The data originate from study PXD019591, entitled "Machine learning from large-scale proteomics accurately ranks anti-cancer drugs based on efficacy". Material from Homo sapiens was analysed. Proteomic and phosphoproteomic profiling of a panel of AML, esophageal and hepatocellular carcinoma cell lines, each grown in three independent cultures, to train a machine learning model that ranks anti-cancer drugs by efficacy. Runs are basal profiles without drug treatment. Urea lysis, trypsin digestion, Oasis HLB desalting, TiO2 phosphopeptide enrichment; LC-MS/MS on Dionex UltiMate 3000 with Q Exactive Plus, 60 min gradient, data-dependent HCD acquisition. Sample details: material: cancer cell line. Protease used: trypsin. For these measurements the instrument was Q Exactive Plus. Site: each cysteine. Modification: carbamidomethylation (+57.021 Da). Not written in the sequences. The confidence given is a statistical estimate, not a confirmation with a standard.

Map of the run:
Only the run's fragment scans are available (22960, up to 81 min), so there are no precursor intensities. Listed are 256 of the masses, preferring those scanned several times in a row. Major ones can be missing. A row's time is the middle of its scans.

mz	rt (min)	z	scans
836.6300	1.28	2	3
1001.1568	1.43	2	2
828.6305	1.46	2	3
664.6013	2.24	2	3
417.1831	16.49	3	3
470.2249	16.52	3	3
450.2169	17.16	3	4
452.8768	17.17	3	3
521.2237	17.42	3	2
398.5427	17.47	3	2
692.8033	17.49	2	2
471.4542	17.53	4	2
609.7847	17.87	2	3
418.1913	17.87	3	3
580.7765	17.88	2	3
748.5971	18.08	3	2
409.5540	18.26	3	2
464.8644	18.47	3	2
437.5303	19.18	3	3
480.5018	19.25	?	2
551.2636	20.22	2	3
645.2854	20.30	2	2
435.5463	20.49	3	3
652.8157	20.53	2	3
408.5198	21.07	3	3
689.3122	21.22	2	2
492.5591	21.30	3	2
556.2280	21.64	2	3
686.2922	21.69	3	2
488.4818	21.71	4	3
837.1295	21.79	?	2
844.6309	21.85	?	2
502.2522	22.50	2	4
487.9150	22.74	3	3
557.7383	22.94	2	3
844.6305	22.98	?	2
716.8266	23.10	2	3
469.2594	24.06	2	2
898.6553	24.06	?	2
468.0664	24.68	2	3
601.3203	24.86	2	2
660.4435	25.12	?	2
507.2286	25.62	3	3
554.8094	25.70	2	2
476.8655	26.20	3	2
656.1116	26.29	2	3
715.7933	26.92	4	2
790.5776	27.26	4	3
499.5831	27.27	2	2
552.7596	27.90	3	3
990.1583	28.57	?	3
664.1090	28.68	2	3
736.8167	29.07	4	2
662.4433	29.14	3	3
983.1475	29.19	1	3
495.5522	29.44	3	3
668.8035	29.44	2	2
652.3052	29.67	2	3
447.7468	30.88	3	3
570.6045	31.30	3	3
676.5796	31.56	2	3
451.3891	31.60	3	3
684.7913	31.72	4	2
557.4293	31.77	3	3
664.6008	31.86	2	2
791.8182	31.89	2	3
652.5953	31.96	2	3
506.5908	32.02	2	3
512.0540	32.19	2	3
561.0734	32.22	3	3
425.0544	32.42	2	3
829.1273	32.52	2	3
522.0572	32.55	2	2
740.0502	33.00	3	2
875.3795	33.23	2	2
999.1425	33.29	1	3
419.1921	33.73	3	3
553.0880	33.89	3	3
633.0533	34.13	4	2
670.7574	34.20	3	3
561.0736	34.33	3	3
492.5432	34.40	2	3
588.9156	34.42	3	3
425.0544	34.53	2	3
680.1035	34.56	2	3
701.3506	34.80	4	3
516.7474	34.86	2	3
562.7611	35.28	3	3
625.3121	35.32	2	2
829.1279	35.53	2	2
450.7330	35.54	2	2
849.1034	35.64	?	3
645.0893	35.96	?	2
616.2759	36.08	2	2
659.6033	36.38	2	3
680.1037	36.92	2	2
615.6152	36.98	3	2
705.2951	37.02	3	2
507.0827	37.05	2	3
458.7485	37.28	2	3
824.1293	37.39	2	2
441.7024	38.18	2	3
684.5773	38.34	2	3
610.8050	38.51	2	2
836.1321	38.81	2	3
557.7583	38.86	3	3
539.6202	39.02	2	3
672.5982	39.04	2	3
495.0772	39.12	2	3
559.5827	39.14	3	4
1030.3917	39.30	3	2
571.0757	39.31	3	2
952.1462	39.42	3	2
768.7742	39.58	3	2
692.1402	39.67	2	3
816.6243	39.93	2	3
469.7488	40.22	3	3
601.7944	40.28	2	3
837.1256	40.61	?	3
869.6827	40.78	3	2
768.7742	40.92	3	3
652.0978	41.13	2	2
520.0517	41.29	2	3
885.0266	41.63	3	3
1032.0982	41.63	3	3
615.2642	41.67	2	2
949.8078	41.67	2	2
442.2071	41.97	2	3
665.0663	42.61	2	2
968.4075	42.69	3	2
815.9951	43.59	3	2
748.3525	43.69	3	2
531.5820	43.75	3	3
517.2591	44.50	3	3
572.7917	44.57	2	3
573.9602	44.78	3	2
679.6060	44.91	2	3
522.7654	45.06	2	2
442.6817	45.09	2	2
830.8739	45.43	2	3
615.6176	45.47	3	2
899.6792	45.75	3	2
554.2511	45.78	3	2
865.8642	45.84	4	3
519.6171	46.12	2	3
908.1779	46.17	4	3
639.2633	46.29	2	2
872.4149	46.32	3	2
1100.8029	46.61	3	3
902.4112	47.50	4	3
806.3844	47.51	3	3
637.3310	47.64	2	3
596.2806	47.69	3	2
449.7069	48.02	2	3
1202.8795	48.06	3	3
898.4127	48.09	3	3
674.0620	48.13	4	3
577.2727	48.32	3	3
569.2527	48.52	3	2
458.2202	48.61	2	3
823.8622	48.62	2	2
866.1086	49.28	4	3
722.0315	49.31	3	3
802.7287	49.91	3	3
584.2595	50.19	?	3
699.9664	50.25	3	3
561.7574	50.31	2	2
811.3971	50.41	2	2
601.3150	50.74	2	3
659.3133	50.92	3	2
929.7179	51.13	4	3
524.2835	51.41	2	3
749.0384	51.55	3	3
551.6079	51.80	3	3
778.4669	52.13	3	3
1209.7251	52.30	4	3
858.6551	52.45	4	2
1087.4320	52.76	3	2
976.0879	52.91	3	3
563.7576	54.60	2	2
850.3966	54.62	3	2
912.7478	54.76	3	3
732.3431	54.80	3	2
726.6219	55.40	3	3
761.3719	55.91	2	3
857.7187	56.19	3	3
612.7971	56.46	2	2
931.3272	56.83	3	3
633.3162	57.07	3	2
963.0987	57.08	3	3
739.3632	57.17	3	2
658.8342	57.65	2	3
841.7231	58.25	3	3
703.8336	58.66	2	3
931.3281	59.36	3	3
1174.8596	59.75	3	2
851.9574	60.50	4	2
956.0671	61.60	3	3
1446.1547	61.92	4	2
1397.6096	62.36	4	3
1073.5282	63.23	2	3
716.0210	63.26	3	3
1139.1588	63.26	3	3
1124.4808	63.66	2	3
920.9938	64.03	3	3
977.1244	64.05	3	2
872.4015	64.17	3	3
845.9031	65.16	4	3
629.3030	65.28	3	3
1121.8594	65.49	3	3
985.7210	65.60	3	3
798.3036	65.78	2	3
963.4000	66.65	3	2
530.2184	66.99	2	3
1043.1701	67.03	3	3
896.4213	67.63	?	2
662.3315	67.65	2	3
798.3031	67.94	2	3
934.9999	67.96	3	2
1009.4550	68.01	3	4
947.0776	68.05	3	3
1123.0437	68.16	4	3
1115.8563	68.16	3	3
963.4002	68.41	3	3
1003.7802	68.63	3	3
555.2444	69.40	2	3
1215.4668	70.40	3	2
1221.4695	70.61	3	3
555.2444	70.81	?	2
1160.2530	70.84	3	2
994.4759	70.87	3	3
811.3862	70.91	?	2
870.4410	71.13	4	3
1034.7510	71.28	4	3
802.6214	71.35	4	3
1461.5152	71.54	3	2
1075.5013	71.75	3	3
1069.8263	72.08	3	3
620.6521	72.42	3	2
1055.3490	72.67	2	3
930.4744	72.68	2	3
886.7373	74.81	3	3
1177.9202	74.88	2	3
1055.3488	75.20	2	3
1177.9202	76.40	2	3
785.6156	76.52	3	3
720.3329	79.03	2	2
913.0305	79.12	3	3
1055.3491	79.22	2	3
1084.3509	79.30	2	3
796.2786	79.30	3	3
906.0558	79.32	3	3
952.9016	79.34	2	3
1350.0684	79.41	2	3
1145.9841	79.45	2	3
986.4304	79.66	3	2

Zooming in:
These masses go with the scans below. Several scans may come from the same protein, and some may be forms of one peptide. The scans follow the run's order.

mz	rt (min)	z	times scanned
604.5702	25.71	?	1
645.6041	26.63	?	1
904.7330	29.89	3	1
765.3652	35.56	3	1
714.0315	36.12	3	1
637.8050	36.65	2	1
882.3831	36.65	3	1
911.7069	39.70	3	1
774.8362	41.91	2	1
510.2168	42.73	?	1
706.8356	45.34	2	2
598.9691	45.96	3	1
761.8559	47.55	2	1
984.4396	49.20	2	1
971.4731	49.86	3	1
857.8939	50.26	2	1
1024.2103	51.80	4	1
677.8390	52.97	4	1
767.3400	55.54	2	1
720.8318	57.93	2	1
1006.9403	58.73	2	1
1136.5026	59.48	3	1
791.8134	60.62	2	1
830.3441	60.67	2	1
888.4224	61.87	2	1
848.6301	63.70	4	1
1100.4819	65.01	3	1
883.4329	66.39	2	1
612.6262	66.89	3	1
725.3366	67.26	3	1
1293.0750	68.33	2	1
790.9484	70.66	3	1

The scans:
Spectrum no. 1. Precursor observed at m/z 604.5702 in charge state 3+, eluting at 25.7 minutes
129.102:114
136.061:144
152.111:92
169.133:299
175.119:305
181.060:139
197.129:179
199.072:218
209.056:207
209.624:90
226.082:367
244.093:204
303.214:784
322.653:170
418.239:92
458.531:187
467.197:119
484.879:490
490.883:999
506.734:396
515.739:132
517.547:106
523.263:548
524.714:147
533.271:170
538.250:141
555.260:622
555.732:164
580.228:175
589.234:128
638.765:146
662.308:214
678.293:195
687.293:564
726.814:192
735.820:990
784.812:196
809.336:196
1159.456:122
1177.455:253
Annotation:
  175.12 y1 +R
  303.21 y2 +K
  152.11 y2++
  418.24 y3 +D
  209.62 y3++
  533.27 y4 +D
  662.31 y5 +E
  784.81 y13++
  244.09 b2 +EN
  322.65 y5-H2O++
  467.20 y8-H3PO4++
  524.71 y9-H3PO4++
  1177.46 y10-H3PO4
  589.23 y10-H3PO4++
  638.77 y11-H3PO4++
  687.29 y12-H3PO4++
  735.82 y13-H3PO4++
  226.08 b2-H2O
  169.13 internal PV-CO
  197.13 internal PV
  538.25 internal PPVED
Assignment: ENPPVEDS[+79.9663]SDEDDKR
Certainty: possible
Next best: ENPPVEDSS[+79.9663]DEDDKR (unlikely)

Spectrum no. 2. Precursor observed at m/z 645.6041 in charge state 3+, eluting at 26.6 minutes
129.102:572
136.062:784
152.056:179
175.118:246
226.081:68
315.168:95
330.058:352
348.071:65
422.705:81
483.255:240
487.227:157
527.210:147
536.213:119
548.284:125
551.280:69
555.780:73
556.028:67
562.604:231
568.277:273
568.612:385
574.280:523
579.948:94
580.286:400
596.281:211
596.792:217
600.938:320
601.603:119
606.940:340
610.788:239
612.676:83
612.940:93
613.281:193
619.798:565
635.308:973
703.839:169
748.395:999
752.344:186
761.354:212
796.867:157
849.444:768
Annotation:
  175.12 y1 +R
  548.28 y5
  635.31 y6 +S
  748.40 y7 +L
  849.44 y8 +T
  315.17 b3 +KAD
  483.26 b5-H3PO4
  612.94 parent-H3PO4+++
Assignment: KADS[+79.9663]VSS[+79.9663]NHTLSSNATR
Certainty: unlikely
Next best: KADS[+79.9663]VS[+79.9663]SNHTLSSNATR (unlikely); KADSVS[+79.9663]S[+79.9663]NHTLSSNATR (unlikely)

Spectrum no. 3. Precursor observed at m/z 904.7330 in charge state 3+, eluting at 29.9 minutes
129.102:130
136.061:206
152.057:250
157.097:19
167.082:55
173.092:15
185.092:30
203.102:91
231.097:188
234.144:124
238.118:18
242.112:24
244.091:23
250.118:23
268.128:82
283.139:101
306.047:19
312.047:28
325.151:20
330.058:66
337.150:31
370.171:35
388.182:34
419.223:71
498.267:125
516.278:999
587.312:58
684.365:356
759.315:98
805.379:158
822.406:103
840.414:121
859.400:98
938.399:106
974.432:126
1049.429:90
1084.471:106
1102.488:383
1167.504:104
Annotation:
  234.14 y2 +SK
  419.22 y4 +GQ
  516.28 y5 +P
  587.31 y6 +A
  684.37 y7 +P
  938.40 y9 +SS[+79.9663]
  1167.50 y11 +TQ
  231.10 b2 +TE
  859.40 b7
  974.43 b8 +D
  1102.49 b9 +Q
  129.10 y1-H2O
  173.09 y3-NH3++
  498.27 y5-H2O
  840.41 y9-H3PO4
  1049.43 y10-NH3
  1084.47 b9-H2O
  203.10 a2
  157.10 internal PS-CO
  167.08 internal PS-H2O
  185.09 internal PS
  244.09 internal DQ
  283.14 internal PGQ
  370.17 internal PGQS
  388.18 internal SATQ
Assignment: TEIKEEEDQPSTSATQSS[+79.9663]PAPGQSK
Certainty: likely
Next best: TEIKEEEDQPSTSATQS[+79.9663]SPAPGQSK (unlikely)

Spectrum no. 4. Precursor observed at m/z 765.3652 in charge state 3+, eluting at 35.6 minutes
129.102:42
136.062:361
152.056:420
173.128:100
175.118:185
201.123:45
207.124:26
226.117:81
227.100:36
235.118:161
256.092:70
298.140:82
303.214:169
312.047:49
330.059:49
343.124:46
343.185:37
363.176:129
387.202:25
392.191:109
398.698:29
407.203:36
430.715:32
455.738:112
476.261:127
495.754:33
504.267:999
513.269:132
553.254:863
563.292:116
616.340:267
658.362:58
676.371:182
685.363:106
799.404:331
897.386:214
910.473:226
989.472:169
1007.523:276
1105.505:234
Annotation:
  175.12 y1 +R
  303.21 y2 +K
  616.34 y5 +PSE
  1105.51 y9
  553.25 y9++
  201.12 b2 +SL
  563.29 b5 +PHQ
  676.37 b6 +L
  685.36 y6-H3PO4
  343.19 y6-H3PO4++
  910.47 y8-H3PO4
  455.74 y8-H3PO4++
  1007.52 y9-H3PO4
  504.27 y9-H3PO4++
  658.36 b6-H2O
  173.13 a2
  207.12 internal PH-CO
  226.12 internal PQ
  227.10 internal PE
  235.12 internal PH
  298.14 internal PEA
  363.18 internal PHQ
  476.26 internal LPHQ
Assignment: SLPHQLPEASEPPQS[+79.9663]PSEKR
Certainty: probable

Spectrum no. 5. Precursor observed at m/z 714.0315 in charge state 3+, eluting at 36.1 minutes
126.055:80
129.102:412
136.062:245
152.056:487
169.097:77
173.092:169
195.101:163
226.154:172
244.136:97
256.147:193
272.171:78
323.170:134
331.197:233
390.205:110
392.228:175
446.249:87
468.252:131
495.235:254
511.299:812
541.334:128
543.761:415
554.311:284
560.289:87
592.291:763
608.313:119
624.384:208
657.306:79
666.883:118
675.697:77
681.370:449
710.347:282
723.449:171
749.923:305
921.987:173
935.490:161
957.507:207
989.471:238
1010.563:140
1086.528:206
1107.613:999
Annotation:
  272.17 y2 +PR
  511.30 y5 +PAA
  624.38 y6 +I
  723.45 y7 +V
  1010.56 y10 +GTE
  1107.61 y11 +P
  554.31 y11++
  666.88 y13++ +PK
  749.92 y15-H3PO4++
  921.99 y18-H3PO4++
  957.51 y19-H3PO4++
  710.35 b7-H3PO4
  935.49 b9-H3PO4
  468.25 b9-H3PO4++
  681.37 parent-H3PO4+++
  169.10 internal PA
  226.15 internal PK
Assignment: KASQEPS[+79.9663]PKPGTEVIPAAPR
Certainty: confident

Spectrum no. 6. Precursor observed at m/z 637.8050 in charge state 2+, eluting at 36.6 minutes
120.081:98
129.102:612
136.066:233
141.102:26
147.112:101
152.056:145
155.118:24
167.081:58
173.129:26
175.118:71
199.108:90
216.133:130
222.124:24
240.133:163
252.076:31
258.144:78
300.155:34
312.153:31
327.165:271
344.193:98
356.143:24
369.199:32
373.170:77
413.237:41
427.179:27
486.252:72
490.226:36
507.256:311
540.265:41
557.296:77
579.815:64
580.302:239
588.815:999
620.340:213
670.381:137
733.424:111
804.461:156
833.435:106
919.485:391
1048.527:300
Annotation:
  147.11 y1 +K
  258.14 b2 +KE
  373.17 b3 +D
  557.30 b5 +AL
  670.38 b6 +L
  833.44 b7 +Y
  129.10 y1-H2O
  216.13 y2-H3PO4
  344.19 y3-H3PO4
  507.26 y4-H3PO4
  620.34 y5-H3PO4
  733.42 y6-H3PO4
  804.46 y7-H3PO4
  919.49 y8-H3PO4
  1048.53 y9-H3PO4
  240.13 b2-H2O
  356.14 b3-NH3
  427.18 b4-NH3
  540.27 b5-NH3
  588.82 parent-H3PO4++
  300.16 internal DAL
  413.24 internal DALL
Assignment: KEDALLYQS[+79.9663]K
Certainty: confident

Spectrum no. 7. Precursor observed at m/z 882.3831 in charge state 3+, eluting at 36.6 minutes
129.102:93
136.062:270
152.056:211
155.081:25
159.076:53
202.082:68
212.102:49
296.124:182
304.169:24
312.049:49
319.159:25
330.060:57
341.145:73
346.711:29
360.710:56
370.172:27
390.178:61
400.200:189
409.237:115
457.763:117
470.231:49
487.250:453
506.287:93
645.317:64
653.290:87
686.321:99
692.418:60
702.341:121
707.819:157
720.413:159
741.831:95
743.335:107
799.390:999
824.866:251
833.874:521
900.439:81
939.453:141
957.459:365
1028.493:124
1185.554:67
Annotation:
  319.16 y3 +GDK
  487.25 y5 +PA
  645.32 y7 +GT
  702.34 y8 +G
  799.39 y9 +P
  400.20 y9++
  900.44 y10 +T
  957.46 y11 +G
  1028.49 y12 +A
  202.08 b2 +SN
  129.10 y1-H2O
  939.45 y11-H2O
  155.08 internal PG
  159.08 internal SA
  212.10 internal PGG
  341.15 internal PAGD
Assignment: SNTFS[+79.9663]PSKAEGDSAGTAGTPGGTPAGDK
Certainty: possible
Next best: SNTFSPSKAEGDS[+79.9663]AGTAGTPGGTPAGDK (unlikely); SNT[+79.9663]FSPSKAEGDSAGTAGTPGGTPAGDK (unlikely)

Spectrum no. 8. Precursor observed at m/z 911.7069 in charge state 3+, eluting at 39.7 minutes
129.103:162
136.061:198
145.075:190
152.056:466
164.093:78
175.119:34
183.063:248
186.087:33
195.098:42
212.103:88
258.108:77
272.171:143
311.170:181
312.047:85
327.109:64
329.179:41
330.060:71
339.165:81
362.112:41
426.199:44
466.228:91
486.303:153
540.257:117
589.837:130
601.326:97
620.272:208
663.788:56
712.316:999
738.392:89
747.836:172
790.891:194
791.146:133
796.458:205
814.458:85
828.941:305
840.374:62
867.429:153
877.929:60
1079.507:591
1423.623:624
Annotation:
  175.12 y1 +R
  272.17 y2 +P
  486.30 y4 +TL
  601.33 y5 +D
  738.39 y6 +H
  867.43 y7 +E
  1079.51 y9 +PD
  540.26 y9++
  620.27 y10++ +C
  663.79 y11++ +S
  1423.62 y12 +P
  712.32 y12++
  747.84 y13++ +A
  840.37 y15++ +NA
  258.11 b3 +EAG
  339.17 b4-H2O
  426.20 b5-H3PO4
  186.09 internal NA
Assignment: EAGVS[+79.9663]QSDAENAAPSCPDEHDTLPR
Certainty: possible
Next best: EAGVSQS[+79.9663]DAENAAPSCPDEHDTLPR (possible)

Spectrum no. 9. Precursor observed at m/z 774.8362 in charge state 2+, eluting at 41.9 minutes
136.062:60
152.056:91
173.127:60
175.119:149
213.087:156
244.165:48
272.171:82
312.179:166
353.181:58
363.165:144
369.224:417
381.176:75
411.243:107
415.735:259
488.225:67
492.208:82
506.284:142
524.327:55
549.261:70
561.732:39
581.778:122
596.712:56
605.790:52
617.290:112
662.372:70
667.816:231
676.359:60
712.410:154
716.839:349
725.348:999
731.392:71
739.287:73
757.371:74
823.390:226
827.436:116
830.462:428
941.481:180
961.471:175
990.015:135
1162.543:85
Annotation:
  175.12 y1 +R
  312.18 y2 +H
  411.24 y3 +V
  524.33 y4 +L
  712.41 y6 +ST
  827.44 y7 +D
  941.48 y8 +N
  381.18 b4-H3PO4
  739.29 b7-H3PO4
Assignment: [-17.0265]-QVST[+79.9663]ENDSTLVHR
Certainty: possible
Next best: [-17.0265]-QVS[+79.9663]TENDSTLVHR (possible)

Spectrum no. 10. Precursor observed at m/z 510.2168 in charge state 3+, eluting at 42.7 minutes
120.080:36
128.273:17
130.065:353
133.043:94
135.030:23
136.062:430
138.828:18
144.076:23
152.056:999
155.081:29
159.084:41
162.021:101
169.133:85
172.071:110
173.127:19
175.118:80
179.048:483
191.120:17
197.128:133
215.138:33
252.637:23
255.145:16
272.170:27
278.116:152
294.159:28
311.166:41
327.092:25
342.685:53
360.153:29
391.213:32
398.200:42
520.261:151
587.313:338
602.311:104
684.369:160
Annotation:
  175.12 y1 +R
  587.31 y5
  294.16 y5++
  684.37 y6 +P
  342.69 y6++
  391.21 y7++ +P
Assignment: ARS[+79.9663]WS[+79.9663]PPPEVSR
Certainty: probable

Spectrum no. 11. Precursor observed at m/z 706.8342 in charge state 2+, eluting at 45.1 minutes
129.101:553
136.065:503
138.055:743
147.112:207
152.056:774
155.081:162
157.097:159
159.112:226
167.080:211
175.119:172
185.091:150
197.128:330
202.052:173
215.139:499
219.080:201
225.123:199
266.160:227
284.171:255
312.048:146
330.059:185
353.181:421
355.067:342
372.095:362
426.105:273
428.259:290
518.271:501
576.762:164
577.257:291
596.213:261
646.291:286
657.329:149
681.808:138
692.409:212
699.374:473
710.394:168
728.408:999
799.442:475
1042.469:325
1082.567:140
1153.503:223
Annotation:
  147.11 y1 +K
  284.17 y2 +H
  518.27 y4 +SF
  728.41 y6 +PL
  799.44 y7 +A
  1042.47 y8 +Y[+79.9663]
  129.10 y1-H2O
  266.16 y2-H2O
  710.39 y6-H2O
  1153.50 y9-NH3
  576.76 y9-H2O++
  577.26 y9-NH3++
  225.12 b2-H2O
  353.18 b3-H2O
  596.21 b4-H2O
  215.14 a2
Assignment: EIQY[+79.9663]APLSFHK
Certainty: confident

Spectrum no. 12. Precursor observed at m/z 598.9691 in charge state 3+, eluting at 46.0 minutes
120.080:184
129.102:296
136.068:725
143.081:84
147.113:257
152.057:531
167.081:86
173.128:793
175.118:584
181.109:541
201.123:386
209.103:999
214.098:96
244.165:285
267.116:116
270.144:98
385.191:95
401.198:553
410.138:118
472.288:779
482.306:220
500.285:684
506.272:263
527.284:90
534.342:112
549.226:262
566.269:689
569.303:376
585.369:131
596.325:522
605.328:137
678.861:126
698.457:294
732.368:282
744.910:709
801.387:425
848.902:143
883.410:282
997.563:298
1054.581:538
Annotation:
  175.12 y1 +R
  472.29 y4 +PLS
  585.37 y5 +L
  698.46 y6 +L
  209.10 b2 +HA
  506.27 b5 +PSL
  549.23 b10++
  997.56 y9-H3PO4
  1054.58 y10-H3PO4
  596.33 y11-H3PO4++
  744.91 y14-H3PO4++
  385.19 b8-H3PO4++
  181.11 a2
  173.13 internal SL-CO
  201.12 internal SL
Assignment: HAPSLHGS[+79.9663]TELLPLSR
Certainty: likely
Next best: HAPSLHGST[+79.9663]ELLPLSR (unlikely)

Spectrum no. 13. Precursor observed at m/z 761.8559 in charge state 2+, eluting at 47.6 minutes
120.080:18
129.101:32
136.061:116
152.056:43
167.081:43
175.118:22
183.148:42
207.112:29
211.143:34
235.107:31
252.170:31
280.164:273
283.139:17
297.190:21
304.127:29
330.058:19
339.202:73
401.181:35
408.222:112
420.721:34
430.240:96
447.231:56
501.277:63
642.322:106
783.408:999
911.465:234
Annotation:
  175.12 y1 +R
  430.24 y4 +PTG
  501.28 y5 +A
  783.41 y8 +PGQ
  911.47 y9 +Q
  235.11 b2 +SF
  447.23 y9-H2O++
  304.13 b3-H3PO4
  401.18 b4-H3PO4
  642.32 b6-H3PO4
  207.11 a2
  183.15 internal PL-CO
  211.14 internal PL
  283.14 internal QPG
  339.20 internal PLQ
  120.08 imm F
Assignment: SFS[+79.9663]PLQPGQAPTGR
Certainty: confident

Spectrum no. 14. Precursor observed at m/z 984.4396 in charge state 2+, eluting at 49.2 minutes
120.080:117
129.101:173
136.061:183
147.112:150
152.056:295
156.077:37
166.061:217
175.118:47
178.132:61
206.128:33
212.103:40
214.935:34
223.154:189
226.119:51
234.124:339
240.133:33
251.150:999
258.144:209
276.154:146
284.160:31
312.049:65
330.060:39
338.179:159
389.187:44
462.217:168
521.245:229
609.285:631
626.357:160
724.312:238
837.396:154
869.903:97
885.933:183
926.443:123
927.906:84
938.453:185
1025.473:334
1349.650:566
Annotation:
  147.11 y1 +K
  276.15 y2 +E
  462.22 y4 +GE
  609.29 y5 +F
  724.31 y6 +D
  837.40 y7 +L
  1025.47 y9 +ST
  1349.65 y12 +PNL
  251.15 b2 +LH
  338.18 b3 +S
  129.10 y1-H2O
  258.14 y2-H2O
  521.25 b5-H3PO4
  223.15 a2
  212.10 internal NP
  120.08 imm F
Assignment: LHSS[+79.9663]NPNLSTLDFGEEK
Certainty: likely
Next best: LHS[+79.9663]SNPNLSTLDFGEEK (unlikely)

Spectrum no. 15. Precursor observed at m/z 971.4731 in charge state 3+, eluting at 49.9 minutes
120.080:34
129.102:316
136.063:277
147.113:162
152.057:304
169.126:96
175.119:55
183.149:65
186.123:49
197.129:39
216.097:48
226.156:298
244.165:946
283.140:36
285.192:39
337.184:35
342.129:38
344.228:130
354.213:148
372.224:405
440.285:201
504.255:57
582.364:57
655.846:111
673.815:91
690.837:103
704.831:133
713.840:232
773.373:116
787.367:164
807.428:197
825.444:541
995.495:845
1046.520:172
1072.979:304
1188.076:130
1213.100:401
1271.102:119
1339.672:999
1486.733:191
Annotation:
  147.11 y1 +K
  244.17 y2 +P
  440.29 y4 +PV
  1339.67 y12
  1486.73 y13 +F
  995.50 y18++
  1271.10 y23++
  186.12 b2 +KG
  372.22 b4 +SV
  582.36 b6 +PL
  713.84 b14++
  787.37 b15++ +F
  1072.98 b20++
  129.10 y1-H2O
  226.16 y2-H2O
  354.21 b4-H2O
  825.44 b9-H3PO4
  704.83 b14-H2O++
  1188.08 b23-H3PO4++
  344.23 a4
  197.13 internal VP
  216.10 internal TN
  342.13 internal PDE
  504.26 internal PPATH
  120.08 imm F
Assignment: KGSVPLSSS[+79.9663]PPATHFPDETEITNPVPK
Certainty: possible
Next best: KGSVPLS[+79.9663]SSPPATHFPDETEITNPVPK (unlikely); KGSVPLSS[+79.9663]SPPATHFPDETEITNPVPK (unlikely)

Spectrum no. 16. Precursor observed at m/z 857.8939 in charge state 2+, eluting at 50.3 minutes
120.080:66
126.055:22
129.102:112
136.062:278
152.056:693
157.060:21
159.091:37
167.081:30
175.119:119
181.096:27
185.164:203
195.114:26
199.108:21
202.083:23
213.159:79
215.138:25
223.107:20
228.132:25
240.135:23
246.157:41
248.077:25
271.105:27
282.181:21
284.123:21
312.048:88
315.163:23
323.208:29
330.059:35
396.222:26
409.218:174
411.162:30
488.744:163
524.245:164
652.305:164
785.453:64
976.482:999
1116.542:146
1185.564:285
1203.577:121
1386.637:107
Annotation:
  175.12 y1 +R
  246.16 y2 +A
  409.22 y3 +Y
  524.25 y4 +D
  652.31 y5 +Q
  976.48 y8 +PNL
  488.74 y8++
  213.16 b2 +VL
  1116.54 y10-H3PO4
  1203.58 y11-H3PO4
  396.22 b5-H2O
  185.16 a2
  202.08 internal GGS
  228.13 internal NL
  315.16 internal LGGS
Assignment: VLGGSSS[+79.9663]APNLQDYAR
Certainty: probable

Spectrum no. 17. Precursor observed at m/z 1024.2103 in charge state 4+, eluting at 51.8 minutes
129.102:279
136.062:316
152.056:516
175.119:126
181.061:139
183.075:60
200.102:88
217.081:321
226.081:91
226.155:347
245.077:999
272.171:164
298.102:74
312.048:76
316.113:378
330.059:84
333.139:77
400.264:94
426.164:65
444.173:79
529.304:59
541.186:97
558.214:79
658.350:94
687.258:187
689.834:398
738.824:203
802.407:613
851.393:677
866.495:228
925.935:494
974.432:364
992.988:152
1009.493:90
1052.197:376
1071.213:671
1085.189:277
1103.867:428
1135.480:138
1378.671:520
Annotation:
  175.12 y1 +R
  272.17 y2 +P
  400.26 y3 +K
  529.30 y4 +E
  658.35 y5 +E
  245.08 b2 +DE
  316.11 b3 +A
  444.17 b4 +Q
  558.21 b5 +N
  687.26 b6 +E
  738.82 y13-H3PO4++
  851.39 y15-H3PO4++
  992.99 y18-H3PO4++
  298.10 b3-H2O
  426.16 b4-H2O
  541.19 b5-NH3
  217.08 a2
Assignment: DEAQNEGPATESEAPLKEDGLLPKPLS[+79.9663]S[+79.9663]GGEEEEKPR
Certainty: probable

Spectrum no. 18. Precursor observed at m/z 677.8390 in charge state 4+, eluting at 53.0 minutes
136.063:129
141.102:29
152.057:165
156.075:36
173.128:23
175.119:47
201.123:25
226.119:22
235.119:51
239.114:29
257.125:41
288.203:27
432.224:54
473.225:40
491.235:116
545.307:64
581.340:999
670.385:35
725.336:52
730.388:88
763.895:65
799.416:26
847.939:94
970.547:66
Annotation:
  156.08 y1 +H
  257.13 y2 +T
  491.24 y4 +PH
  970.55 y9
  763.90 y14++
  799.42 y15++ +A
  847.94 y16++ +P
  239.11 y2-H2O
  473.23 y4-H2O
  545.31 y10-H2O++
  226.12 internal GPA
Assignment: SS[+79.9663]PPVLQGPAPAGFSQHPGLLVPHTH
Certainty: likely
Next best: S[+79.9663]SPPVLQGPAPAGFSQHPGLLVPHTH (unlikely)

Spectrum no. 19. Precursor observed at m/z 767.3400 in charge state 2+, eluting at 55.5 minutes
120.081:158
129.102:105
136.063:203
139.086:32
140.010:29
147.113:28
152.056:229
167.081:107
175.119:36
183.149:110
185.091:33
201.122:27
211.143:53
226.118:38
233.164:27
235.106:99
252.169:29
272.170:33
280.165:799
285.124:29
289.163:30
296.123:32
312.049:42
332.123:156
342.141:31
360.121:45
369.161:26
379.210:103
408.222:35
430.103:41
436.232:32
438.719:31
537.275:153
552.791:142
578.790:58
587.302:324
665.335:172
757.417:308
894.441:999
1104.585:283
Annotation:
  175.12 y1 +R
  289.16 y2 +N
  436.23 y3 +F
  537.28 y4 +T
  665.34 y5 +Q
  894.44 y7 +QT
  1104.59 y9 +PL
  552.79 y9++
  430.10 b3 +DFS[+79.9663]
  438.72 y7-H2O++
  587.30 y10-H3PO4++
  332.12 b3-H3PO4
  235.11 a2
  183.15 internal PL-CO
  211.14 internal PL
  120.08 imm F
Assignment: DFS[+79.9663]PLQTQTFNR
Certainty: confident

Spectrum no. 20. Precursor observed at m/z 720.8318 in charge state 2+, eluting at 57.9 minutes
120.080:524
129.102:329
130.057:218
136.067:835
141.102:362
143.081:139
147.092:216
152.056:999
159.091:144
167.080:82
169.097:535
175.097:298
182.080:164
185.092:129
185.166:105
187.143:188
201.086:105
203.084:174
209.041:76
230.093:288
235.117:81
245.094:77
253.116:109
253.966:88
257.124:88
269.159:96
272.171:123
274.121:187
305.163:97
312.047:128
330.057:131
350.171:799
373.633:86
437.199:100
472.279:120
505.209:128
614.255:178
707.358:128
Annotation:
  182.08 y1 +Y
  253.12 y2 +A
  350.17 y3 +P
  269.16 b3-H2O
  159.09 imm W
Assignment: KASPPSGLWS[+79.9663]PAY
Certainty: possible
Next best: KAS[+79.9663]PPSGLWSPAY (unlikely); KASPPS[+79.9663]GLWSPAY (unlikely)

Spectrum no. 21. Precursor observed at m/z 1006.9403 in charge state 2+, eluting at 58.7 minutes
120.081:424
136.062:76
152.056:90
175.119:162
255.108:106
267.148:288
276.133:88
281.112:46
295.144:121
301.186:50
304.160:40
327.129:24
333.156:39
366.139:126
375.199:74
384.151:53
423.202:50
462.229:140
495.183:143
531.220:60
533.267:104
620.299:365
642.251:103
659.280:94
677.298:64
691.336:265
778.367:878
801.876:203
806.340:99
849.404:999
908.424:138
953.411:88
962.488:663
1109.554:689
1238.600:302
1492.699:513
Annotation:
  175.12 y1 +R
  304.16 y2 +E
  375.20 y3 +A
  462.23 y4 +S
  533.27 y5 +A
  620.30 y6 +S
  691.34 y7 +A
  778.37 y8 +S
  849.40 y9 +A
  962.49 y10 +L
  1109.55 y11 +F
  1238.60 y12 +E
  295.14 b2 +FF
  423.20 b3 +Q
  1492.70 y15-H3PO4
  677.30 b6-H3PO4
  806.34 b7-H3PO4
  953.41 b8-H3PO4
  267.15 a2
  276.13 internal FQ
  333.16 internal FQG
  120.08 imm F
Assignment: FFQGS[+79.9663]QEFLASASASAER
Certainty: confident

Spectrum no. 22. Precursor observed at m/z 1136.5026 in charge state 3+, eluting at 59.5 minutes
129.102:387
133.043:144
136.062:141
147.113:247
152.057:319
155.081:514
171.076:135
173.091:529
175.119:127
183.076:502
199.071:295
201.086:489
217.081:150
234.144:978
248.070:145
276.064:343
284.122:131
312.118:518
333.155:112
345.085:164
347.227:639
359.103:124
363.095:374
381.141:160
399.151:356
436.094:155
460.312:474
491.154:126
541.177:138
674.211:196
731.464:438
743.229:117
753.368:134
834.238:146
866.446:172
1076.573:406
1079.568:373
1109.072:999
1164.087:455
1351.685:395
Annotation:
  147.11 y1 +K
  234.14 y2 +S
  347.23 y3 +I
  460.31 y4 +L
  731.46 y7 +GTL
  1079.57 y11
  1351.69 y15
  201.09 b2 +EA
  129.10 y1-H2O
  1109.07 y23-H3PO4++
  183.08 b2-H2O
  312.12 b3-H2O
  399.15 b4-H2O
  674.21 b6-H2O
  834.24 b7-H2O
  173.09 a2
  199.07 internal ES-H2O
  217.08 internal ES
  248.07 internal SC
  276.06 internal CD
  333.16 internal QGF
  345.09 internal SCD-H2O
  363.10 internal SCD
  436.09 internal CDC
  133.04 imm C(cam)
Assignment: EAESCDCLQGFQLTHS[+79.9663]LGGGTGSGM[+15.9949]GTLLISK
Certainty: possible
Next best: EAESCDCLQGFQLT[+79.9663]HSLGGGTGSGM[+15.9949]GTLLISK (possible)

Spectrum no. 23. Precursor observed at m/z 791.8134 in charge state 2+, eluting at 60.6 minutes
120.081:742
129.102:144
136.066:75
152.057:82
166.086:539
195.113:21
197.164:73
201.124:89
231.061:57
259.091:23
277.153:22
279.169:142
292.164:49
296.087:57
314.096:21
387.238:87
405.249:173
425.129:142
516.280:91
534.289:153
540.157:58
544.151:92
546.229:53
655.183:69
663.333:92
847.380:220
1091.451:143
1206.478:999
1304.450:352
Annotation:
  166.09 y1 +F
  279.17 y2 +L
  292.16 b2 +KY
  405.25 b3 +L
  534.29 b4 +E
  663.33 b5 +E
  1304.45 b10
  387.24 b3-H2O
  516.28 b4-H2O
  847.38 b7-H3PO4
  1091.45 b9-H3PO4
  546.23 b9-H3PO4++
  1206.48 b10-H3PO4
  231.06 internal DD
  259.09 internal EE
  277.15 internal YL
  120.08 imm F
Assignment: KYLEES[+79.9663]DEDDLF
Certainty: confident

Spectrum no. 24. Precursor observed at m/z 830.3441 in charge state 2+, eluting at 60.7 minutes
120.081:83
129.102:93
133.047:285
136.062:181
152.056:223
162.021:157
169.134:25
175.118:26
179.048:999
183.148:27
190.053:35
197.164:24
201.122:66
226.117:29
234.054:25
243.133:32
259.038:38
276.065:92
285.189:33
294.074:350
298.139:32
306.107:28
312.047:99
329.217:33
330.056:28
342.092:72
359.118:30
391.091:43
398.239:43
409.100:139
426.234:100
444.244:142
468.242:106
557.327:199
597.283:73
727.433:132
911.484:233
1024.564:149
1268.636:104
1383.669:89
Annotation:
  179.05 y1 +C
  294.07 y2 +D
  409.10 y3 +D
  329.22 b3 +KTV
  444.24 b4 +D
  557.33 b5 +L
  727.43 b7 +GI
  276.07 y2-H2O
  391.09 y3-H2O
  426.23 b4-H2O
  911.48 b9-H3PO4
  1024.56 b10-H3PO4
  1268.64 b12-H3PO4
  1383.67 b13-H3PO4
  201.12 internal TV
  243.13 internal LE
Assignment: KTVDLGIS[+79.9663]DLEDDC
Certainty: confident

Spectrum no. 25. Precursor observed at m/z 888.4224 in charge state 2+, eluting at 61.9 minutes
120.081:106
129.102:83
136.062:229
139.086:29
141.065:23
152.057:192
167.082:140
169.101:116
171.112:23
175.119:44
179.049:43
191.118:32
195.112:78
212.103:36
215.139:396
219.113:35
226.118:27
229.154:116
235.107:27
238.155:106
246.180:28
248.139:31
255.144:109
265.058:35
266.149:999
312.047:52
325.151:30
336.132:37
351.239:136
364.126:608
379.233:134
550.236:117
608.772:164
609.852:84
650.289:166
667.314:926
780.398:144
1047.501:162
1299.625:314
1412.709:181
Annotation:
  255.14 y2 +HV
  667.31 y6
  780.40 y7 +L
  1299.63 y12
  1412.71 y13 +I
  265.06 b2 +S[+79.9663]P
  364.13 b3 +V
  650.29 y6-NH3
  167.08 b2-H3PO4
  266.15 b3-H3PO4
  379.23 b4-H3PO4
  336.13 a3
  171.11 internal IG
  212.10 internal PN
  550.24 internal PNSNH
  120.08 imm F
Assignment: S[+79.9663]PVIGSEVFLPNSNHV
Certainty: probable

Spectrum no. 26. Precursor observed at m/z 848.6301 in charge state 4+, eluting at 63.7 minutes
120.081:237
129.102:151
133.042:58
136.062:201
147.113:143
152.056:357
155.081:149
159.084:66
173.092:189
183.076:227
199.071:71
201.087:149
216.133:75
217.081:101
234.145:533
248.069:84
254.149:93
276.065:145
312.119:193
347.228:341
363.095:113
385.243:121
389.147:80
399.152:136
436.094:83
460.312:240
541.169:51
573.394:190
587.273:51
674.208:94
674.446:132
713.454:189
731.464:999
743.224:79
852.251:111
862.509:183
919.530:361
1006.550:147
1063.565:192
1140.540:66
Annotation:
  147.11 y1 +K
  234.15 y2 +S
  347.23 y3 +I
  460.31 y4 +L
  573.39 y5 +L
  674.45 y6 +T
  731.46 y7 +G
  862.51 y8 +M
  919.53 y9 +G
  1006.55 y10 +S
  1063.57 y11 +G
  201.09 b2 +EA
  852.25 b7
  129.10 y1-H2O
  216.13 y2-H2O
  713.45 y7-H2O
  183.08 b2-H2O
  312.12 b3-H2O
  399.15 b4-H2O
  674.21 b6-H2O
  173.09 a2
  199.07 internal ES-H2O
  217.08 internal ES
  248.07 internal SC
  276.07 internal CD
  363.10 internal SCD
  385.24 internal GTLL
  389.15 internal DCL
  436.09 internal CDC
  120.08 imm F
  133.04 imm C(cam)
Assignment: EAESCDCLQGFQLTHS[+79.9663]LGGGTGSGMGTLLISK
Certainty: possible
Next best: EAESCDCLQGFQLT[+79.9663]HSLGGGTGSGMGTLLISK (unlikely); EAESCDCLQGFQLT[+79.9663]HSLGGGTGSGMGTLLLSK (unlikely); EAESCDCLQGFQLTHSLGGGT[+79.9663]GSGMGTLLISK (unlikely)

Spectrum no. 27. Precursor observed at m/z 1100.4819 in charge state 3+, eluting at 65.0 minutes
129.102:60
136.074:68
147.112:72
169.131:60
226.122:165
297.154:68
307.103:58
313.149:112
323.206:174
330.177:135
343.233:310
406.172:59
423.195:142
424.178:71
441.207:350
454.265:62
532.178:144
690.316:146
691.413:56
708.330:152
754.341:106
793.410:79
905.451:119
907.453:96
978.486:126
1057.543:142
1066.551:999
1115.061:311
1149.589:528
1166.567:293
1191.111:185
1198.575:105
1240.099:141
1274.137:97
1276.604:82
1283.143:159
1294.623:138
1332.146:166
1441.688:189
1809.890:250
Annotation:
  147.11 y1 +K
  343.23 y3 +PV
  793.41 y7
  907.45 y8 +N
  978.49 y9 +A
  1166.57 y11 +TS
  1294.62 y12 +Q
  1441.69 y13 +F
  1809.89 y17
  905.45 y17++
  1066.55 y20++ +PPK
  1198.58 y22++ +PS[+79.9663]
  129.10 y1-H2O
  454.27 y4-H2O
  1276.60 y12-H2O
  1057.54 y20-H2O++
  1149.59 y22-H3PO4++
  1240.10 y23-H3PO4++
  1332.15 y25-H3PO4++
  313.15 b4-H3PO4
  441.21 b5-H3PO4
  323.21 internal PPK
Assignment: GS[+79.9663]VSQPST[+79.9663]PS[+79.9663]PPKPTGIFQTSANSSFEPVK
Certainty: possible
Next best: GSVS[+79.9663]QPST[+79.9663]PS[+79.9663]PPKPTGIFQTSANSSFEPVK (possible); GS[+79.9663]VSQPS[+79.9663]TPS[+79.9663]PPKPTGIFQTSANSSFEPVK (unlikely)

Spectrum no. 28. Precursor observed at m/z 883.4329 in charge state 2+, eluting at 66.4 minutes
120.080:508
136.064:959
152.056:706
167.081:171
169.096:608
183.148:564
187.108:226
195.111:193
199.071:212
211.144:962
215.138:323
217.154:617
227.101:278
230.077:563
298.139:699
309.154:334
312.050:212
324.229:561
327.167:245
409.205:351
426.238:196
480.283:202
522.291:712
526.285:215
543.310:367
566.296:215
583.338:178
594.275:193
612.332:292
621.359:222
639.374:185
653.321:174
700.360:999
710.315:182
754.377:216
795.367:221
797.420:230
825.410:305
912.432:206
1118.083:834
Annotation:
  217.15 y2 +VV
  543.31 y5 +PTQ
  710.32 y6 +S[+79.9663]
  187.11 b2 +VS
  526.29 b5 +EPL
  639.37 b6 +L
  612.33 y6-H3PO4
  169.10 b2-H2O
  298.14 b3-H2O
  621.36 b6-H2O
  309.15 internal PTQ-H2O
  324.23 internal PLL
  327.17 internal PTQ
Assignment: VSEPLLSATSAS[+79.9663]PTQVV
Certainty: probable

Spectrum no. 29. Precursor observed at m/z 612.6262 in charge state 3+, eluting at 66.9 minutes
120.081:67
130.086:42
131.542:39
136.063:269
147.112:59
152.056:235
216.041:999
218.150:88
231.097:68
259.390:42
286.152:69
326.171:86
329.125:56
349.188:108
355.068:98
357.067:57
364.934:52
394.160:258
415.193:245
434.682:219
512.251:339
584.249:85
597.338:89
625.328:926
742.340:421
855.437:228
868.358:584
Annotation:
  147.11 y1 +K
  218.15 y2 +A
  349.19 y3 +M
  742.34 y6 +TEY
  855.44 y7 +I
  286.15 b2 +RE
  415.19 b3 +E
  512.25 b4 +P
  625.33 b5 +I
  868.36 b6 +Y[+79.9663]
  434.68 b6++
  130.09 y1-NH3
  597.34 a5
  231.10 internal TE
  394.16 internal TEY
  216.04 imm Y(ph)
Assignment: REEPIY[+79.9663]IITEYMAK
Certainty: confident

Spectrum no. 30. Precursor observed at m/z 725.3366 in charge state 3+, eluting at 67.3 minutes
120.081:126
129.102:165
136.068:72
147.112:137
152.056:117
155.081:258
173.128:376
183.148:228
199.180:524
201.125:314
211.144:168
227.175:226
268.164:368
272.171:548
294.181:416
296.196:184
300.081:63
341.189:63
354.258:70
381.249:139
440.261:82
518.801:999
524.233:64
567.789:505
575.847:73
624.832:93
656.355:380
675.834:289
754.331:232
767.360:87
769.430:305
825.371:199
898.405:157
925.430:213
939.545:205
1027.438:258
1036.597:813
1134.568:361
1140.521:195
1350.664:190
Annotation:
  147.11 y1 +K
  294.18 y2 +F
  524.23 y4 +DD
  767.36 y6 +KD
  898.41 y7 +M
  1027.44 y8 +E
  1140.52 y9 +L
  1350.66 y11 +PL
  675.83 y11++
  227.18 b2 +IL
  129.10 y1-H2O
  825.37 y14-H3PO4++
  925.43 y16-H3PO4++
  296.20 b3-H2O
  199.18 a2
  120.08 imm F
Assignment: ILSLDS[+79.9663]DPLLEMKDDDFK
Certainty: probable
Next best: ILS[+79.9663]LDSDPLLEMKDDDFK (unlikely)

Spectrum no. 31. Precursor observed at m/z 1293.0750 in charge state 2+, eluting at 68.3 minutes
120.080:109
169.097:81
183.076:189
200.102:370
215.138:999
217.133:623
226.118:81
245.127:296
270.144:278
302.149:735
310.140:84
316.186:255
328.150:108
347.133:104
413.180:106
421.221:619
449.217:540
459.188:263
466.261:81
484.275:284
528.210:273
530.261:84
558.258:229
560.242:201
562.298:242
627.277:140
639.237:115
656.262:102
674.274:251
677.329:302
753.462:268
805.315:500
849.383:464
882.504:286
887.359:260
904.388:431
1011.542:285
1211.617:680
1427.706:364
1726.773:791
Annotation:
  215.14 y2 +PV
  316.19 y3 +T
  484.28 y5 +PA
  753.46 y7 +RI
  882.50 y8 +E
  1011.54 y9 +E
  1211.62 y11 +AE
  1427.71 y13 +TD
  200.10 b2 +AQ
  466.26 y5-H2O
  1726.77 y16-H3PO4
  183.08 b2-NH3
  270.14 internal PAT
  302.15 internal PFG
  449.22 internal PFGF
  562.30 internal PFGFI
  677.33 internal PFGFID
  120.08 imm F
Assignment: AQPFGFIDS[+79.9663]DTDAEEERIPATPV
Certainty: probable

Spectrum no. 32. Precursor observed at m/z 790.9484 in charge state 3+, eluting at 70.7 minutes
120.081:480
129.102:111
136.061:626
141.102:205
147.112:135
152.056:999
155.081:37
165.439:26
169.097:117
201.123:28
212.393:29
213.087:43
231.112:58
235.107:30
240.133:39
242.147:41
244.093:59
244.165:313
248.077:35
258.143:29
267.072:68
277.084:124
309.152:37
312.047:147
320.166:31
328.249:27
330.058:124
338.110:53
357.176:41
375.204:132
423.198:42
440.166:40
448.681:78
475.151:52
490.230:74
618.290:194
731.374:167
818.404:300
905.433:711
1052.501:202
Annotation:
  147.11 y1 +K
  244.17 y2 +P
  375.20 y3 +M
  490.23 y4 +D
  618.29 y5 +Q
  731.37 y6 +L
  818.40 y7 +S
  905.43 y8 +S
  1052.50 y9 +F
  267.07 b2 +S[+79.9663]V
  338.11 b3 +A
  129.10 y1-H2O
  169.10 b2-H3PO4
  240.13 b3-H3PO4
  201.12 internal SL
  235.11 internal FS
  242.15 internal LQ
  244.09 internal QD
  277.08 internal EM[+15.9949]
  357.18 internal LQD
  120.08 imm F
Assignment: S[+79.9663]VAS[+79.9663]NQS[+79.9663]EM[+15.9949]EFSSLQDMPK
Certainty: confident

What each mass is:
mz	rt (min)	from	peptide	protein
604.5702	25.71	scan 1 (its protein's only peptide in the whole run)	ENPPVEDS[+79.9663]SDEDDKR (site uncertain)	STT3B (rests on one peptide)
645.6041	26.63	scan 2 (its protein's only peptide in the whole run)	KADS[+79.9663]VSS[+79.9663]NHTLSSNATR (site uncertain)	NTSR1 (rests on one peptide)
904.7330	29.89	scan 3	TEIKEEEDQPSTSATQSS[+79.9663]PAPGQSK (site uncertain)	EP300
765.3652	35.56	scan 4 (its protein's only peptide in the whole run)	SLPHQLPEASEPPQS[+79.9663]PSEKR	USP36 (rests on one peptide)
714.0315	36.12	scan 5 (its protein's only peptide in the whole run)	KASQEPS[+79.9663]PKPGTEVIPAAPR	FLYWCH2 (rests on one peptide)
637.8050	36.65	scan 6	KEDALLYQS[+79.9663]K	EMD
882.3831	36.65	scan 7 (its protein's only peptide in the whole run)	SNTFS[+79.9663]PSKAEGDSAGTAGTPGGTPAGDK (uncertain)	SMARCD2, if the peptide is right (rests on one peptide)
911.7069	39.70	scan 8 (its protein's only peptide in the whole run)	EAGVS[+79.9663]QSDAENAAPSCPDEHDTLPR (site uncertain)	ZNF335 (rests on one peptide)
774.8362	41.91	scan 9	[-17.0265]-QVST[+79.9663]ENDSTLVHR (site uncertain)	MYCBP2
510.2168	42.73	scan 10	ARS[+79.9663]WS[+79.9663]PPPEVSR	ACSS2
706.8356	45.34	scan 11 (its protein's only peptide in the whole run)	EIQY[+79.9663]APLSFHK	SIGLEC7 (rests on one peptide)
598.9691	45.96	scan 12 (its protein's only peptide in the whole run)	HAPSLHGS[+79.9663]TELLPLSR (site uncertain)	RABEP2 (rests on one peptide)
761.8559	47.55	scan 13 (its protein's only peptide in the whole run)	SFS[+79.9663]PLQPGQAPTGR	ATG9A (rests on one peptide)
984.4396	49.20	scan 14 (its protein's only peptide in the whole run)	LHSS[+79.9663]NPNLSTLDFGEEK (site uncertain)	OSBPL3 (rests on one peptide)
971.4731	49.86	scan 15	KGSVPLSSS[+79.9663]PPATHFPDETEITNPVPK (site uncertain)	TOP2A
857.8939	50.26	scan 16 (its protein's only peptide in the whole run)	VLGGSSS[+79.9663]APNLQDYAR	PPIP5K2 (or a close relative) (rests on one peptide)
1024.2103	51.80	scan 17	DEAQNEGPATESEAPLKEDGLLPKPLS[+79.9663]S[+79.9663]GGEEEEKPR	CCAR2
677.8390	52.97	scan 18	SS[+79.9663]PPVLQGPAPAGFSQHPGLLVPHTH (site uncertain)	SEC16A
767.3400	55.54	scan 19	DFS[+79.9663]PLQTQTFNR	ARHGAP11A
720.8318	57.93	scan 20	KASPPSGLWS[+79.9663]PAY (only a guess)	NUP210, if the peptide is right
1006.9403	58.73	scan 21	FFQGS[+79.9663]QEFLASASASAER	ZC3HAV1
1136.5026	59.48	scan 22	EAESCDCLQGFQLTHS[+79.9663]LGGGTGSGM[+15.9949]GTLLISK (site uncertain)	TUBB (or a close relative)
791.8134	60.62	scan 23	KYLEES[+79.9663]DEDDLF	TOP2A
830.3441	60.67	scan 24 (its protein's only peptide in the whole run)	KTVDLGIS[+79.9663]DLEDDC	DDX55 (rests on one peptide)
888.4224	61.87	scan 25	S[+79.9663]PVIGSEVFLPNSNHV	PML
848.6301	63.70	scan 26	EAESCDCLQGFQLTHS[+79.9663]LGGGTGSGMGTLLISK (site uncertain)	TUBB (or a close relative)
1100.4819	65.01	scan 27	GS[+79.9663]VSQPST[+79.9663]PS[+79.9663]PPKPTGIFQTSANSSFEPVK (site uncertain)	SEC16A
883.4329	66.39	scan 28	VSEPLLSATSAS[+79.9663]PTQVV	MRTFA
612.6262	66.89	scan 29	REEPIY[+79.9663]IITEYMAK	LYN
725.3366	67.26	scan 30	ILSLDS[+79.9663]DPLLEMKDDDFK (site uncertain)	WAPL
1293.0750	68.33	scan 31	AQPFGFIDS[+79.9663]DTDAEEERIPATPV	MDC1
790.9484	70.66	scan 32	S[+79.9663]VAS[+79.9663]NQS[+79.9663]EM[+15.9949]EFSSLQDMPK	CCAR2

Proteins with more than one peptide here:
- Scans 15 and 23: 2 peptides of DNA topoisomerase 2-alpha (TOP2A, P11388). These scans cover residues 1385-1411 and 1520-1531 of its 1531 residues.
- Scans 17 and 32: 2 peptides of Cell cycle and apoptosis regulator protein 2 (CCAR2, Q8N163). These scans cover residues 600-636 and 675-693 of its 923 residues.
- Scans 18 and 27: 2 peptides of Protein transport protein Sec16A (SEC16A, O15027). These scans cover residues 73-98 and 586-615 of its 2357 residues.